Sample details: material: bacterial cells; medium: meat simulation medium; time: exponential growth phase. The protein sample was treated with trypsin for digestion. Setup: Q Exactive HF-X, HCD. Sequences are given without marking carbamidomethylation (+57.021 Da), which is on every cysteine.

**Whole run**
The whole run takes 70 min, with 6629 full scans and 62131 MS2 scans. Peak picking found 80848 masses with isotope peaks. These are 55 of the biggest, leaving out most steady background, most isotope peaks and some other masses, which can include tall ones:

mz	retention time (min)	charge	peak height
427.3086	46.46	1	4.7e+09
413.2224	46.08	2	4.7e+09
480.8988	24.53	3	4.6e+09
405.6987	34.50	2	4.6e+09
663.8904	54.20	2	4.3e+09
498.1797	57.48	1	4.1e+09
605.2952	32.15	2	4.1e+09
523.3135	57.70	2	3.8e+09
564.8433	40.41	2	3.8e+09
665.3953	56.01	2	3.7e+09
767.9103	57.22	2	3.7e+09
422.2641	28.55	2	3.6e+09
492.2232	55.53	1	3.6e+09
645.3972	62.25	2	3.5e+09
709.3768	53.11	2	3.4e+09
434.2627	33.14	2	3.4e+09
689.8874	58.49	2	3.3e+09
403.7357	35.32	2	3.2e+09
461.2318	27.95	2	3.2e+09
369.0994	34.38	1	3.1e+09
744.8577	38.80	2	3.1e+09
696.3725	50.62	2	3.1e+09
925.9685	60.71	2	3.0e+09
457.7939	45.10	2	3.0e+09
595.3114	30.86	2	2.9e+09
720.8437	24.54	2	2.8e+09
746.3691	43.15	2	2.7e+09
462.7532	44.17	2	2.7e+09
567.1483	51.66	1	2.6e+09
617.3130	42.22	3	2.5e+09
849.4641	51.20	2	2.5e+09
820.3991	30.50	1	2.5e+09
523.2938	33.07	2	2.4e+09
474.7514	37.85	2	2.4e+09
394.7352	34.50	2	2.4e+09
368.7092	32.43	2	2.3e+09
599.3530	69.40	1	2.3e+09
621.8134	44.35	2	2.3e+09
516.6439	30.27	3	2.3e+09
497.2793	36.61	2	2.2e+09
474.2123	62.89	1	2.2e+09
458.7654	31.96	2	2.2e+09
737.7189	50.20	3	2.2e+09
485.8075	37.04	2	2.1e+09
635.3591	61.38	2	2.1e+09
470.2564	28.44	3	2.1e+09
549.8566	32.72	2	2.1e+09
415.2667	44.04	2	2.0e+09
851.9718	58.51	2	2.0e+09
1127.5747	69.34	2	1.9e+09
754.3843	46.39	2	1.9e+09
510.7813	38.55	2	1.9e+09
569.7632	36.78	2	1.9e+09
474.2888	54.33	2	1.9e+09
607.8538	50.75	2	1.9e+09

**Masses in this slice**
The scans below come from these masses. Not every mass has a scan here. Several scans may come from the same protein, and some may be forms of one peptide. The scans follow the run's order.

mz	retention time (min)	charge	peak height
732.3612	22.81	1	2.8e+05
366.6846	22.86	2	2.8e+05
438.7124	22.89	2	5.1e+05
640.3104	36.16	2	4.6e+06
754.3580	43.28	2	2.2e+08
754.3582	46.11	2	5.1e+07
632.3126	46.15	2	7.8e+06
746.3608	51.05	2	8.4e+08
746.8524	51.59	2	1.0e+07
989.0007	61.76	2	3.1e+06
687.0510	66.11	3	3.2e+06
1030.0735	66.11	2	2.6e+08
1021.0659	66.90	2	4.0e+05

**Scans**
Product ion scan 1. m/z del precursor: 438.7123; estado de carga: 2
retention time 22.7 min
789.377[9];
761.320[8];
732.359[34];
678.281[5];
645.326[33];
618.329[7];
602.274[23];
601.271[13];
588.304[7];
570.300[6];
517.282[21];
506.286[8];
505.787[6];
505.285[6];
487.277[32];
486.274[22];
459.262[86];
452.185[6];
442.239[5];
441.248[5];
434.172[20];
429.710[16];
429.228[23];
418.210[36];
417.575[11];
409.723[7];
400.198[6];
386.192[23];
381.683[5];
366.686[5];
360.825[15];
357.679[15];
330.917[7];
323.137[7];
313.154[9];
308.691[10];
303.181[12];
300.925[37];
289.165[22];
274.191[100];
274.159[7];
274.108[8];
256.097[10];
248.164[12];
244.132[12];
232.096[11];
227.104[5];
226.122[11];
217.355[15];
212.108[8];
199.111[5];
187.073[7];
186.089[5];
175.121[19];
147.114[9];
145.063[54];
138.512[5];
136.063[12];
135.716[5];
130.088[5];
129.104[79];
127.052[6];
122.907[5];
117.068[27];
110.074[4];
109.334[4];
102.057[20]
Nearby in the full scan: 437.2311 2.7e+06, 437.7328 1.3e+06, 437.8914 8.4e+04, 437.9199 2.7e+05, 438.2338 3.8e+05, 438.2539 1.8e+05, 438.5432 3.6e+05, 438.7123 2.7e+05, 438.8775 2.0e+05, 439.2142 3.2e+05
Assigned peaks:
y1	147.114
y2	248.164
y4	459.262
y5	588.304
y6	645.326
y7	732.359
y7^2	366.686
y8	789.377
b2	145.063
b3	232.096
y1-H2O	129.104
y1-NH3	130.088
y4-H2O	441.248
y4-NH3	442.239
y5-H2O	570.300
y7-H2O^2	357.679
y8-H2O^2	386.192
b2-H2O	127.052
a2	117.068
prec-H2O^2	429.710
int SGE-H2O	256.097
int SGE	274.108
int PNT	313.154
imm(E)	102.057
Peptide call: SGSGEPNTK
Certainty: 0.99
Next best: none found
Protein: Large ribosomal subunit protein uL11 (rplK, A0AAW9JRV0)

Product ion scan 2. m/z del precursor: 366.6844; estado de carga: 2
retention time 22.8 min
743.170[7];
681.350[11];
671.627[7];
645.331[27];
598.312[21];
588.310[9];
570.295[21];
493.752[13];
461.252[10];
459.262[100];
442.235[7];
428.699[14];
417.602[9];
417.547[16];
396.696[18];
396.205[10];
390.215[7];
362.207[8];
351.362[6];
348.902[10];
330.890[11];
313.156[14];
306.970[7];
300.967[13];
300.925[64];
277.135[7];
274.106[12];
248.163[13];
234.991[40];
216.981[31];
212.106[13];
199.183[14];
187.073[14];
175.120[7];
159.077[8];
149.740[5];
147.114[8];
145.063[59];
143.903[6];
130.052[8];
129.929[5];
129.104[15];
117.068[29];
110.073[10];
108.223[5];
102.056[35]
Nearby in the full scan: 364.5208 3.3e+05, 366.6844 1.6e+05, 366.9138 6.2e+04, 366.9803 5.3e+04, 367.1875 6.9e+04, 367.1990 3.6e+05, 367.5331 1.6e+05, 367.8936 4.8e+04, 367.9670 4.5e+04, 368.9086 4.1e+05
Relative to scan 1, the neutral mass is about 144.06 Da lighter. The two peak together, so the shorter may have broken off the longer in the ion source. Shared peaks include that scan's b2, y1, y2, y4, y5 and y6.
Assigned peaks:
y1	147.114
y2	248.163
y3	362.207
y4	459.262
y5	588.310
y6	645.331
b2	145.063
b3	274.106
y1-H2O	129.104
y4-NH3	442.235
y5-H2O	570.295
a2	117.068
int PNT	313.156
imm(E)	102.056
Peptide call: SGEPNTK
Certainty: 0.99
Next best: none found
Protein: Large ribosomal subunit protein uL11 (rplK, A0AAW9JRV0)

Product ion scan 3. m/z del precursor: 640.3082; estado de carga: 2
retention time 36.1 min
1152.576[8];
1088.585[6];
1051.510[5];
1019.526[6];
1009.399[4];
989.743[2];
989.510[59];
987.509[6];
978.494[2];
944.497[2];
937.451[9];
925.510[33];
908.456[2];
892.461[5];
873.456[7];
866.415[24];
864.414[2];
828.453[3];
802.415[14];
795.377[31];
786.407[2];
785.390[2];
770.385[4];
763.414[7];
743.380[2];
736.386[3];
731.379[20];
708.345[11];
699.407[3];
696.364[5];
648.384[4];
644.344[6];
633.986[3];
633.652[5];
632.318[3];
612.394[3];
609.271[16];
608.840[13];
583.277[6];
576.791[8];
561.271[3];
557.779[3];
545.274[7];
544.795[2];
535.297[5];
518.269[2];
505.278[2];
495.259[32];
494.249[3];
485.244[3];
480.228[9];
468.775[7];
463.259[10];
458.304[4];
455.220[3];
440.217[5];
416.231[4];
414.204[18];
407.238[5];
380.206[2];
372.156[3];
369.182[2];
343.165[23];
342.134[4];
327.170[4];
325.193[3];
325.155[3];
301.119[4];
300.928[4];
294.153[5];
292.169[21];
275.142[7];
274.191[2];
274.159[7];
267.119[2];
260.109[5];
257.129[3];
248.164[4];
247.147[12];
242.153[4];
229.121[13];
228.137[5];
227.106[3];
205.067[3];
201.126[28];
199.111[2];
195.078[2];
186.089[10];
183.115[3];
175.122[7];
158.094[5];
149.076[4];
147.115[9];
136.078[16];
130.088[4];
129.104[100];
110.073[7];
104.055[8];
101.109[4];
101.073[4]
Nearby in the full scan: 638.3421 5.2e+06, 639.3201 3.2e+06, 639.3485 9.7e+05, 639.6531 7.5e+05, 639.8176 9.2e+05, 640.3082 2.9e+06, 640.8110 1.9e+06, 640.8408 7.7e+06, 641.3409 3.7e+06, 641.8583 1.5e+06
Assigned peaks:
y1	175.122
y4	480.228
y5	609.271
y6	708.345
y7	795.377
y8	866.415
y9	937.451
y10	1051.510
b2	229.121
b3	343.165
b4	414.204
b5	485.244
y1-NH3	158.094
y4-CH4SO	416.231
y5-CH4SO	545.274
y6-CH4SO	644.344
y7-CH4SO	731.379
y8-CH4SO	802.415
y9-CH4SO	873.456
b3-H2O	325.155
a2	201.126
int NAA	257.129
imm(M)	104.055
Peptide call: DLNAASVESAM(ox)R
Certainty: 0.99
Next best: none found
Protein: Large ribosomal subunit protein uL11 (rplK, A0AAW9JRV0)

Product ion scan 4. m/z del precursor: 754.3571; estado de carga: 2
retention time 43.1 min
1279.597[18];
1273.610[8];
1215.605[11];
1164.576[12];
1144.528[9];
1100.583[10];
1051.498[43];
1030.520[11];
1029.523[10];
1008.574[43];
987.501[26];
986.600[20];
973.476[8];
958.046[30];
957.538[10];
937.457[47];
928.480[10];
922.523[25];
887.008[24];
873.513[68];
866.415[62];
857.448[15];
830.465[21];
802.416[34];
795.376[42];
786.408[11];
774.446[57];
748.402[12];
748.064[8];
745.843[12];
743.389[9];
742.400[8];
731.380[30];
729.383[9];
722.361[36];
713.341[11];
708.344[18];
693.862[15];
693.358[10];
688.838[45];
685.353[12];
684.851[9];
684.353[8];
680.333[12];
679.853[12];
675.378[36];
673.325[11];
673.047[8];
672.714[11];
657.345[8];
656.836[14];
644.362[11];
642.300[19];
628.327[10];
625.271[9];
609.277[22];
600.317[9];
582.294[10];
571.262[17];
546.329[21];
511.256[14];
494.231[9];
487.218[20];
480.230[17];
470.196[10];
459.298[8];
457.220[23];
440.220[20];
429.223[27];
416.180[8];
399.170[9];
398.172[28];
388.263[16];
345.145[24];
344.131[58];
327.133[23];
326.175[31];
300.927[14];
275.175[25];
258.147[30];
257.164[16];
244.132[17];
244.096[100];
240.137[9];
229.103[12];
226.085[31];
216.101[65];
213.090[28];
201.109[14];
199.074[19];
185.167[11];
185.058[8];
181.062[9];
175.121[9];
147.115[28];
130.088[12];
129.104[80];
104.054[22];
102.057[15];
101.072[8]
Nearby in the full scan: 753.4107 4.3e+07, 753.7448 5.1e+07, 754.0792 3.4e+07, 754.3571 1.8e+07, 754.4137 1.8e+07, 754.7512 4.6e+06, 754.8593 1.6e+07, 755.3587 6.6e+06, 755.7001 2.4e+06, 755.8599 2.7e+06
Compared with scan 3, this peptide measures about 228.10 Da heavier. Shared peaks include scan 3's y1, y4, y5, y6, y7, y8, y9 and y10. Shifted by that mass: scan 3's b2 to 457.220 (b4 here), b3 to 571.262 (b5 here), b4 to 642.300 (b6 here), b5 to 713.341 (b7 here).
Assigned peaks:
y1	175.121
y4	480.230
y5	609.277
y6	708.344
y7	795.376
y8	866.415
y9	937.457
y10	1051.498
y11	1164.576
y13^2	688.838
b2	229.103
b3	344.131
b4	457.220
b5	571.262
b6	642.300
b7	713.341
y7-CH4SO	731.380
y8-CH4SO	802.416
y10-CH4SO	987.501
y11-CH4SO	1100.583
y12-CH4SO	1215.605
y13-CH4SO^2	656.836
b6-NH3	625.271
a2	201.109
a4	429.223
prec-CH4SO^2	722.361
prec-NH3^2	745.843
int ASV-H2O	240.137
int ASV	258.147
int PDL	326.175
int PDLN	440.220
int PDLNA	511.256
int PDLNAA	582.294
imm(E)	102.057
imm(M)	104.054
Peptide call: MPDLNAASVESAM(ox)R
Certainty: 0.99
Next best: none found
Protein: Large ribosomal subunit protein uL11 (rplK, A0AAW9JRV0)

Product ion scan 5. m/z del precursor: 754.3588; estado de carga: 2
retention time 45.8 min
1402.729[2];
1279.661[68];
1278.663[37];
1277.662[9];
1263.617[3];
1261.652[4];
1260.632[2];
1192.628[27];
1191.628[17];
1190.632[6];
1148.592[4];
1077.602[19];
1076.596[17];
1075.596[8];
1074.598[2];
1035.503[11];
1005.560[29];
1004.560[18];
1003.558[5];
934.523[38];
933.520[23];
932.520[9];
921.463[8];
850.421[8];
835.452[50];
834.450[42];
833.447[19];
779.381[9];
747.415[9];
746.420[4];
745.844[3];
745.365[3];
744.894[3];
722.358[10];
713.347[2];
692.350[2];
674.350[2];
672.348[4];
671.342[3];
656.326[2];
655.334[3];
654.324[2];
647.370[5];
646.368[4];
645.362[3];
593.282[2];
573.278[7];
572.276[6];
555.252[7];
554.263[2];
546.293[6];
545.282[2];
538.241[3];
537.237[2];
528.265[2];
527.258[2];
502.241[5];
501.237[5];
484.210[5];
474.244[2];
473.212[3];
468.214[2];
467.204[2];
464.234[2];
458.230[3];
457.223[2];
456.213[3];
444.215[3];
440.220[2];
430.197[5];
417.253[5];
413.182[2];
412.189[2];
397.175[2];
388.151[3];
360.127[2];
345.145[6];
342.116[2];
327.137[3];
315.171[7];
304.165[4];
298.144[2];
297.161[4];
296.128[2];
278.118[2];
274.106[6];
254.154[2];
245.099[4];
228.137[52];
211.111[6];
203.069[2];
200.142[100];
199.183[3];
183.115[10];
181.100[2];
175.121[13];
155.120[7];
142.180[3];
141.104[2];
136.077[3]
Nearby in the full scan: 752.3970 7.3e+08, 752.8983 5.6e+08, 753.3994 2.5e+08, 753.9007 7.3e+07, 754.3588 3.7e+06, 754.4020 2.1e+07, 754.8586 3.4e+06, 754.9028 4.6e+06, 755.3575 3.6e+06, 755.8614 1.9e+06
Assigned peaks:
y1	175.121
y4	464.234
y5	593.282
y6	692.350
y7	779.381
y8	850.421
y9	921.463
y10	1035.503
y11	1148.592
y12	1263.617
b2	245.099
b3	360.127
b4	473.212
b2-CH4SO	181.100
b3-CH4SO	296.128
b3-H2O	342.116
prec-CH4SO^2	722.358
prec-NH3^2	745.844
Peptide call: M(ox)PDLNAASVESAMR
Certainty: 0.90
Next best: none found
Protein: Large ribosomal subunit protein uL11 (rplK, A0AAW9JRV0)

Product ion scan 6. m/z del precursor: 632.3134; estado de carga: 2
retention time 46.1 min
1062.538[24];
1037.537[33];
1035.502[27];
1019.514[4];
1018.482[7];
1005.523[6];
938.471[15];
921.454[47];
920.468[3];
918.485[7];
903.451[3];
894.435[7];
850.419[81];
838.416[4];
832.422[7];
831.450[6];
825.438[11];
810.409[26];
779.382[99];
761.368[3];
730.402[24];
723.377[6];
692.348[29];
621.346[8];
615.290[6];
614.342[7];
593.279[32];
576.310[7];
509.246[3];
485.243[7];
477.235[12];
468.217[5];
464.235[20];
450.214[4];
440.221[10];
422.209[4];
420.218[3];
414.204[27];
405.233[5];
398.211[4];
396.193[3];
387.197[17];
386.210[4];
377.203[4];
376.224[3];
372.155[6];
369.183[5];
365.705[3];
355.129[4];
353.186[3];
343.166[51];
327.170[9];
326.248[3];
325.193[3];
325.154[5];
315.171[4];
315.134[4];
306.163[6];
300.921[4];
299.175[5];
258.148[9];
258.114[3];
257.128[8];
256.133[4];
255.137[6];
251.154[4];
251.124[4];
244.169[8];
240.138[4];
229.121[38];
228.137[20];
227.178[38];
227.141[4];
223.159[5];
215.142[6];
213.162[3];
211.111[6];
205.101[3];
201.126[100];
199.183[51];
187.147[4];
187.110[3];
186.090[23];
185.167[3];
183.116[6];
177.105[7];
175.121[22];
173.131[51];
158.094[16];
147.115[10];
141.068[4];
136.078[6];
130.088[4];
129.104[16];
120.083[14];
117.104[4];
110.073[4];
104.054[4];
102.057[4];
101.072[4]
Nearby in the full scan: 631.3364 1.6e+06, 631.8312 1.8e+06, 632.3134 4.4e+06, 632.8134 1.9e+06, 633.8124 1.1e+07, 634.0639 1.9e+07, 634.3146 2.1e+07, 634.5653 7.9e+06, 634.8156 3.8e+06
Relative to scan 3, the neutral mass is about 15.99 Da lighter. The peaks in common include that scan's b2, b3, b4, b5 and y1. Moved by the same mass: scan 3's y4 to 464.235, y5 to 593.279, y6 to 692.348, y7 to 779.382, y8 to 850.419.
Assigned peaks:
y1	175.121
y2	306.163
y3	377.203
y4	464.235
y5	593.279
y6	692.348
y7	779.382
y8	850.419
y9	921.454
y10	1035.502
b2	229.121
b3	343.166
b4	414.204
b5	485.243
y1-NH3	158.094
y7-H2O	761.368
y9-H2O	903.451
y10-NH3	1018.482
y10-H2O^2	509.246
b2-H2O	211.111
b3-H2O	325.154
b4-H2O	396.193
b5-NH3	468.217
a2	201.126
a3	315.171
a4	386.210
int NA	186.090
int SV	187.110
int LN	228.137
int ASV-H2O	240.138
int NAA	257.128
int ASV	258.148
int LNA	299.175
imm(E)	102.057
imm(M)	104.054
Peptide call: DLNAASVESAMR
Certainty: 0.99
Next best: none found
Protein: Large ribosomal subunit protein uL11 (rplK, A0AAW9JRV0)

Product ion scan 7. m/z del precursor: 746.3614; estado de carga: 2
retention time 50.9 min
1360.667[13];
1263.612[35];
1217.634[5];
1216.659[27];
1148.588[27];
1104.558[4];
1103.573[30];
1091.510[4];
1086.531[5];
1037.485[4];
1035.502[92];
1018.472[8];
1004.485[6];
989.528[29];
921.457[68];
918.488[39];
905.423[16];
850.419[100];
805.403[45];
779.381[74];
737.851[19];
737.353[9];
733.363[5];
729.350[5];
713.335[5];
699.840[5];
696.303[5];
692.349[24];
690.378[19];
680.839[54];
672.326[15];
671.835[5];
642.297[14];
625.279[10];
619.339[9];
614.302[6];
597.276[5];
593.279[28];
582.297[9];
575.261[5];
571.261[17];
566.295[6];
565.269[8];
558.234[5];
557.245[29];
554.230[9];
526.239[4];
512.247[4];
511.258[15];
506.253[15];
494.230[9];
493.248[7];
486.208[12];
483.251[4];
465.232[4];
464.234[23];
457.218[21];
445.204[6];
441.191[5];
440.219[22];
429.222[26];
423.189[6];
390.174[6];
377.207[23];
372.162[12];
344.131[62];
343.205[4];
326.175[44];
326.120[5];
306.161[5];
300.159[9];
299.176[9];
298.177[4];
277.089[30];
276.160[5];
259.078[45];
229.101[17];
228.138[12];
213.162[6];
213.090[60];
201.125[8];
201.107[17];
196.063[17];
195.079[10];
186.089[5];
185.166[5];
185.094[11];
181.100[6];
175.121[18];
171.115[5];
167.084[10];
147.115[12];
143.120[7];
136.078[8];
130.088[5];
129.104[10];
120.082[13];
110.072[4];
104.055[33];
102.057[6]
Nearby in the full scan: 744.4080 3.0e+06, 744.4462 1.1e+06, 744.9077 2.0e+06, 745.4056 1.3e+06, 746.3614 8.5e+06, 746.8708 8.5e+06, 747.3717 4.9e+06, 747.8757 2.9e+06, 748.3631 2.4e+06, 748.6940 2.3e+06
Against scan 4, the neutral mass is about 15.99 Da lighter. Shared peaks include scan 4's b2, b3, b4, b5, b6, b7 and y1. Moved by the same mass: that scan's y4 to 464.234, y5 to 593.279, y6 to 692.349, y7 to 779.381, y8 to 850.419.
Assigned peaks:
y1	175.121
y2	306.161
y4	464.234
y5	593.279
y6	692.349
y7	779.381
y8	850.419
y9	921.457
y10	1035.502
y11	1148.588
y12	1263.612
y13	1360.667
y13^2	680.839
b2	229.101
b3	344.131
b4	457.218
b5	571.261
b6	642.297
b7	713.335
y10-NH3	1018.472
y13-H2O^2	671.835
y13-NH3^2	672.326
b3-H2O	326.120
b5-NH3	554.230
b6-NH3	625.279
a2	201.107
a4	429.222
a6	614.302
prec-H2O^2	737.353
prec-NH3^2	737.851
int PD-CO	185.094
int NA	186.089
int PD	213.090
int LN	228.138
int LNA	299.176
int PDL	326.175
int PDLN	440.219
int PDLNA	511.258
int PDLNAA	582.297
imm(E)	102.057
imm(M)	104.055
Peptide call: MPDLNAASVESAMR
Certainty: 0.99
Next best: none found
Protein: Large ribosomal subunit protein uL11 (rplK, A0AAW9JRV0)
Likely co-fragmented peptide: EM(ox)LNALDALETEK (2+), giving y1 147.115, y2 276.160, b2 277.089, y3 377.207, b3 390.174, y4 506.253, b5 575.261, y5 619.339, y6 690.378, y7 805.403, y8 918.488, y9 989.528, y10 1103.573, y11 1216.659

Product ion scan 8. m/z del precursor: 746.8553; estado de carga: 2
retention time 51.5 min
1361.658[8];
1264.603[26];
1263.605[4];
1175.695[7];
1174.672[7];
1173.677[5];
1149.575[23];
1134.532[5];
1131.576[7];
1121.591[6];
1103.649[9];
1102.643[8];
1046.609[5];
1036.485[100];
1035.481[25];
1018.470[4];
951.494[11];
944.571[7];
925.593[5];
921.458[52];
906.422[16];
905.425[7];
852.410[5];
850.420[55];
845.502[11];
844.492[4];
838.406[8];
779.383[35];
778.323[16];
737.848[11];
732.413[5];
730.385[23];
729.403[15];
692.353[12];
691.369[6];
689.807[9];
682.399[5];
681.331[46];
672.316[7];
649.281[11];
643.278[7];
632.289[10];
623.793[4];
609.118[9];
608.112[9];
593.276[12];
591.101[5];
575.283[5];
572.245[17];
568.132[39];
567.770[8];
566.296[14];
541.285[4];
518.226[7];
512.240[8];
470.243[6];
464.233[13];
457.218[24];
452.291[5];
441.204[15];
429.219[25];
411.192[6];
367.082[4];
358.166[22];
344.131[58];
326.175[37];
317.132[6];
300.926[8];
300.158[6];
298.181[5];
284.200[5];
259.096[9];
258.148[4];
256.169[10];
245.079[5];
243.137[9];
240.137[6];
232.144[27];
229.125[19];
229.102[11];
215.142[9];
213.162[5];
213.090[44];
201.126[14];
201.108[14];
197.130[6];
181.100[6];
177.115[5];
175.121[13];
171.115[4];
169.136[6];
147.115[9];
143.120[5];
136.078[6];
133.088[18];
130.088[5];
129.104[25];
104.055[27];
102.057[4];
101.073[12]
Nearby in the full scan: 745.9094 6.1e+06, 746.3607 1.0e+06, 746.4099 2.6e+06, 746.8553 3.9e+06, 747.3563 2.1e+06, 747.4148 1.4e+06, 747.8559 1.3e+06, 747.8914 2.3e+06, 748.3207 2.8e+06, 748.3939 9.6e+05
Relative to scan 7, this peptide measures about 0.99 Da heavier. Shared peaks include scan 7's b4, y1, y4, y5, y6, y7, y8 and y9. Moved by the same mass: scan 7's b5 to 572.245, b6 to 643.278, y10 to 1036.485, y11 to 1149.575, y12 to 1264.603.
Assigned peaks:
y1	175.121
y4	464.233
y5	593.276
y6	692.353
y7	779.383
y8	850.420
y9	921.458
y10	1036.485
y11	1149.575
y11^2	575.283
y12	1264.603
y13	1361.658
y13^2	681.331
b2	229.102
b3	344.131
b4	457.218
b5	572.245
b6	643.278
y10-H2O	1018.470
y11-H2O	1131.576
y12-H2O^2	623.793
y13-H2O^2	672.316
a2	201.108
a4	429.219
prec-H2O^2	737.848
int PD	213.090
int ASV-H2O	240.137
int ASV	258.148
int LN(deam)A	300.158
int PDL	326.175
int PDLN(deam)	441.204
int PDLN(deam)A	512.240
imm(E)	102.057
imm(M)	104.055
Peptide call: MPDLN(deam)AASVESAMR
Certainty: 0.99
Next best: none found
Protein: Large ribosomal subunit protein uL11 (rplK, A0AAW9JRV0)

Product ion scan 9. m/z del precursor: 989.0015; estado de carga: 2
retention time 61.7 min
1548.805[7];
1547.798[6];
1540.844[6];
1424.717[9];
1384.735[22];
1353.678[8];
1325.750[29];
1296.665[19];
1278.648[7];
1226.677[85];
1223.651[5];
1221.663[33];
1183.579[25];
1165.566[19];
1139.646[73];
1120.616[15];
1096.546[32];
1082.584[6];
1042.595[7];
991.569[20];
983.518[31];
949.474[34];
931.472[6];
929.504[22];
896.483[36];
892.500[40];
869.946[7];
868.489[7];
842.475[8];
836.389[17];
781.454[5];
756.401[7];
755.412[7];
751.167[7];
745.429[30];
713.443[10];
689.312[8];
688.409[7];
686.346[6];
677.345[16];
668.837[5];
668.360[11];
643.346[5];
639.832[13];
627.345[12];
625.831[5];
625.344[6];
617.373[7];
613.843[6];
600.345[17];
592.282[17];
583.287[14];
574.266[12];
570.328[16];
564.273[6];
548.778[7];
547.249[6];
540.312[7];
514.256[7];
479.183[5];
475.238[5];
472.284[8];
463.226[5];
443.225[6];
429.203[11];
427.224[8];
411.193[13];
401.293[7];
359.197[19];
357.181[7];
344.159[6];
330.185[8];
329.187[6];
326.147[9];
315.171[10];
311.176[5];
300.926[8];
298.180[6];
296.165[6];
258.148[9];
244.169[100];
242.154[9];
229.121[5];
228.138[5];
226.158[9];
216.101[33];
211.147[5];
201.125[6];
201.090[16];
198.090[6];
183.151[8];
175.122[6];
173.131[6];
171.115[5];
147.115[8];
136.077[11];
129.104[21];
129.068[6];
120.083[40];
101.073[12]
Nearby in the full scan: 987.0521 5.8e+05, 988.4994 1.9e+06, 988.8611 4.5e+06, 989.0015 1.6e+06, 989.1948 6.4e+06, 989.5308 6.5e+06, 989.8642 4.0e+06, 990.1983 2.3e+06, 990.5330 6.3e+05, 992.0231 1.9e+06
Assigned peaks:
y1	175.122
y3	401.293
y5	617.373
y6	688.409
y7	745.429
y8	892.500
y9	991.569
y10	1120.616
y11	1221.663
y12	1384.735
y13	1547.798
b2	201.090
b4	429.203
y5-NH3	600.345
b3-H2O	296.165
b4-H2O	411.193
b5-H2O	574.266
int ALDY	463.226
imm(F)	120.083
imm(Y)	136.077
y13 iso1	1548.805
Peptide call: EALDYYTEVFGATDIIR via the M+1 peak
Certainty: 0.99
Next best: none found
Protein: Glyoxalase/bleomycin resistance/extradiol dioxygenase family protein (RAK27_04510, A0AAW9JRI6)

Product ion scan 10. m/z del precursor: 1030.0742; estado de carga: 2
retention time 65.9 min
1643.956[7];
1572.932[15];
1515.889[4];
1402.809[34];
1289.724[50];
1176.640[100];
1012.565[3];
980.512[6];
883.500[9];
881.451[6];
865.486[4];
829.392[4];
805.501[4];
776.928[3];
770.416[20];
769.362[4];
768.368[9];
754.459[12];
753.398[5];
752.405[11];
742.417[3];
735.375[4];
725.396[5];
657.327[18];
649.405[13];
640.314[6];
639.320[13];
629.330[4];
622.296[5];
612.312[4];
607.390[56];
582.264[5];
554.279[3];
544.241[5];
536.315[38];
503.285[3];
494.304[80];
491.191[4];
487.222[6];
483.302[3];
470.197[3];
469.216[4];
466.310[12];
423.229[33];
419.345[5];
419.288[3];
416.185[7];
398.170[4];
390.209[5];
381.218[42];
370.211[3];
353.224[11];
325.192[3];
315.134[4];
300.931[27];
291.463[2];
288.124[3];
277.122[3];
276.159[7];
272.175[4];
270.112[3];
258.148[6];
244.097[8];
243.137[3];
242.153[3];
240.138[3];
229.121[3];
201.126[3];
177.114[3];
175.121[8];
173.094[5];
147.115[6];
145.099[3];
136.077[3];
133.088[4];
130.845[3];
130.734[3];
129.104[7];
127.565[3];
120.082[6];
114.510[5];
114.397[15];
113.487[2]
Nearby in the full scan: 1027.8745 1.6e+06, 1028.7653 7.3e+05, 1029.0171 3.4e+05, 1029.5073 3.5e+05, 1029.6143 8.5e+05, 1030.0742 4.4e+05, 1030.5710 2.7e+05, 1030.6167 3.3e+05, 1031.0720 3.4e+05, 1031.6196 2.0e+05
Assigned peaks:
y1	175.121
y4	582.264
y6	768.368
y7	881.451
y8	980.512
y10	1176.640
y11	1289.724
y12	1402.809
y13	1515.889
y14	1572.932
y15	1643.956
b2	173.094
b3	288.124
b4	416.185
b5	487.222
b6	544.241
b7	657.327
b8	770.416
b9	883.500
b3-H2O	270.112
b4-H2O	398.170
b5-H2O	469.216
b5-NH3	470.197
b7-H2O	639.320
b8-H2O	752.405
b9-H2O	865.486
a2	145.099
a7	629.330
a8	742.417
int AGL	242.153
int ADQ	315.134
int QAGL	370.211
imm(Y)	136.077
Peptide call: TADQAGLIIPVVISVYEDR
Certainty: 0.99
Next best: none found
Protein: Large ribosomal subunit protein uL11 (rplK, A0AAW9JRV0)

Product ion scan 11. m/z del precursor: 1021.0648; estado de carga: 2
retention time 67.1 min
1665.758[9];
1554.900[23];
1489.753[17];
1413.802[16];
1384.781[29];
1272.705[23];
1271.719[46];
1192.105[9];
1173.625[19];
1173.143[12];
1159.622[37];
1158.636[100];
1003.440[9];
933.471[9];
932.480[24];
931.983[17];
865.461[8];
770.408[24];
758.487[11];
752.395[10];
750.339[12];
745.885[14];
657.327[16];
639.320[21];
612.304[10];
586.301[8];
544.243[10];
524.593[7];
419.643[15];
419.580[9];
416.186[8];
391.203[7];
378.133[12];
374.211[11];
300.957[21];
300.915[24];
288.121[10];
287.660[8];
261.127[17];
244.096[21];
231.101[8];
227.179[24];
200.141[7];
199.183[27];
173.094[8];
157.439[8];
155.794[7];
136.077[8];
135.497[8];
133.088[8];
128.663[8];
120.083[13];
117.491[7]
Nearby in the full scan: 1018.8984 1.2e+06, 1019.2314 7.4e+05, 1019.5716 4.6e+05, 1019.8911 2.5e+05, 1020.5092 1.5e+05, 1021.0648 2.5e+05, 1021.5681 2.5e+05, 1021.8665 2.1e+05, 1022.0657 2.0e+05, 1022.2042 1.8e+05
Assigned peaks:
y6	750.339
y10	1158.636
y11	1271.719
y12	1384.781
y14	1554.900
b2	173.094
b3	288.121
b4	416.186
b6	544.243
b7	657.327
b8	770.408
b7-H2O	639.320
b8-H2O	752.395
b9-H2O	865.461
imm(Y)	136.077
Peptide call: TADQAGLIIPVVISVYED(-h2o)R
Certainty: 0.40
Next best: TADQAGLIIPVVIS(-h2o)VYEDR - 0.25; TADQAGLIIPVVISVYE(-h2o)DR - 0.20
The doubt is over which residue is modified.
Protein: Large ribosomal subunit protein uL11 (rplK, A0AAW9JRV0)

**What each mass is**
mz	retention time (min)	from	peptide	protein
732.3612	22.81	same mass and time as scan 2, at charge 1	SGEPNTK	rplK
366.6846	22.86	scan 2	SGEPNTK	rplK
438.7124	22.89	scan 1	SGSGEPNTK	rplK
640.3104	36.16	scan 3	DLNAASVESAM(ox)R	rplK
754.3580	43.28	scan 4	MPDLNAASVESAM(ox)R	rplK
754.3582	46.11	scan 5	M(ox)PDLNAASVESAMR	rplK
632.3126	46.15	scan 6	DLNAASVESAMR	rplK
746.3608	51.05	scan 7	MPDLNAASVESAMR	rplK
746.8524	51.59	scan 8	MPDLN(deam)AASVESAMR	rplK
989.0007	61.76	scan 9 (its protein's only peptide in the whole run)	EALDYYTEVFGATDIIR via the M+1 peak	Glyoxalase/bleomycin resistance/extradiol dioxygenase family protein (A0AAW9JRI6) (rests on one peptide)
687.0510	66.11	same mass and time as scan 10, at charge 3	TADQAGLIIPVVISVYEDR	rplK
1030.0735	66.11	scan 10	TADQAGLIIPVVISVYEDR	rplK
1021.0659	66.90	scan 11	TADQAGLIIPVVISVYED(-h2o)R (site uncertain)	rplK

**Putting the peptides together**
- Scans 1, 2, 3, 4, 5, 6, 7, 8, 10 and 11: 5 peptides of Large ribosomal subunit protein uL11 (rplK, A0AAW9JRV0). These scans cover residues 46-64, 87-95 and 113-126 of its 141 residues.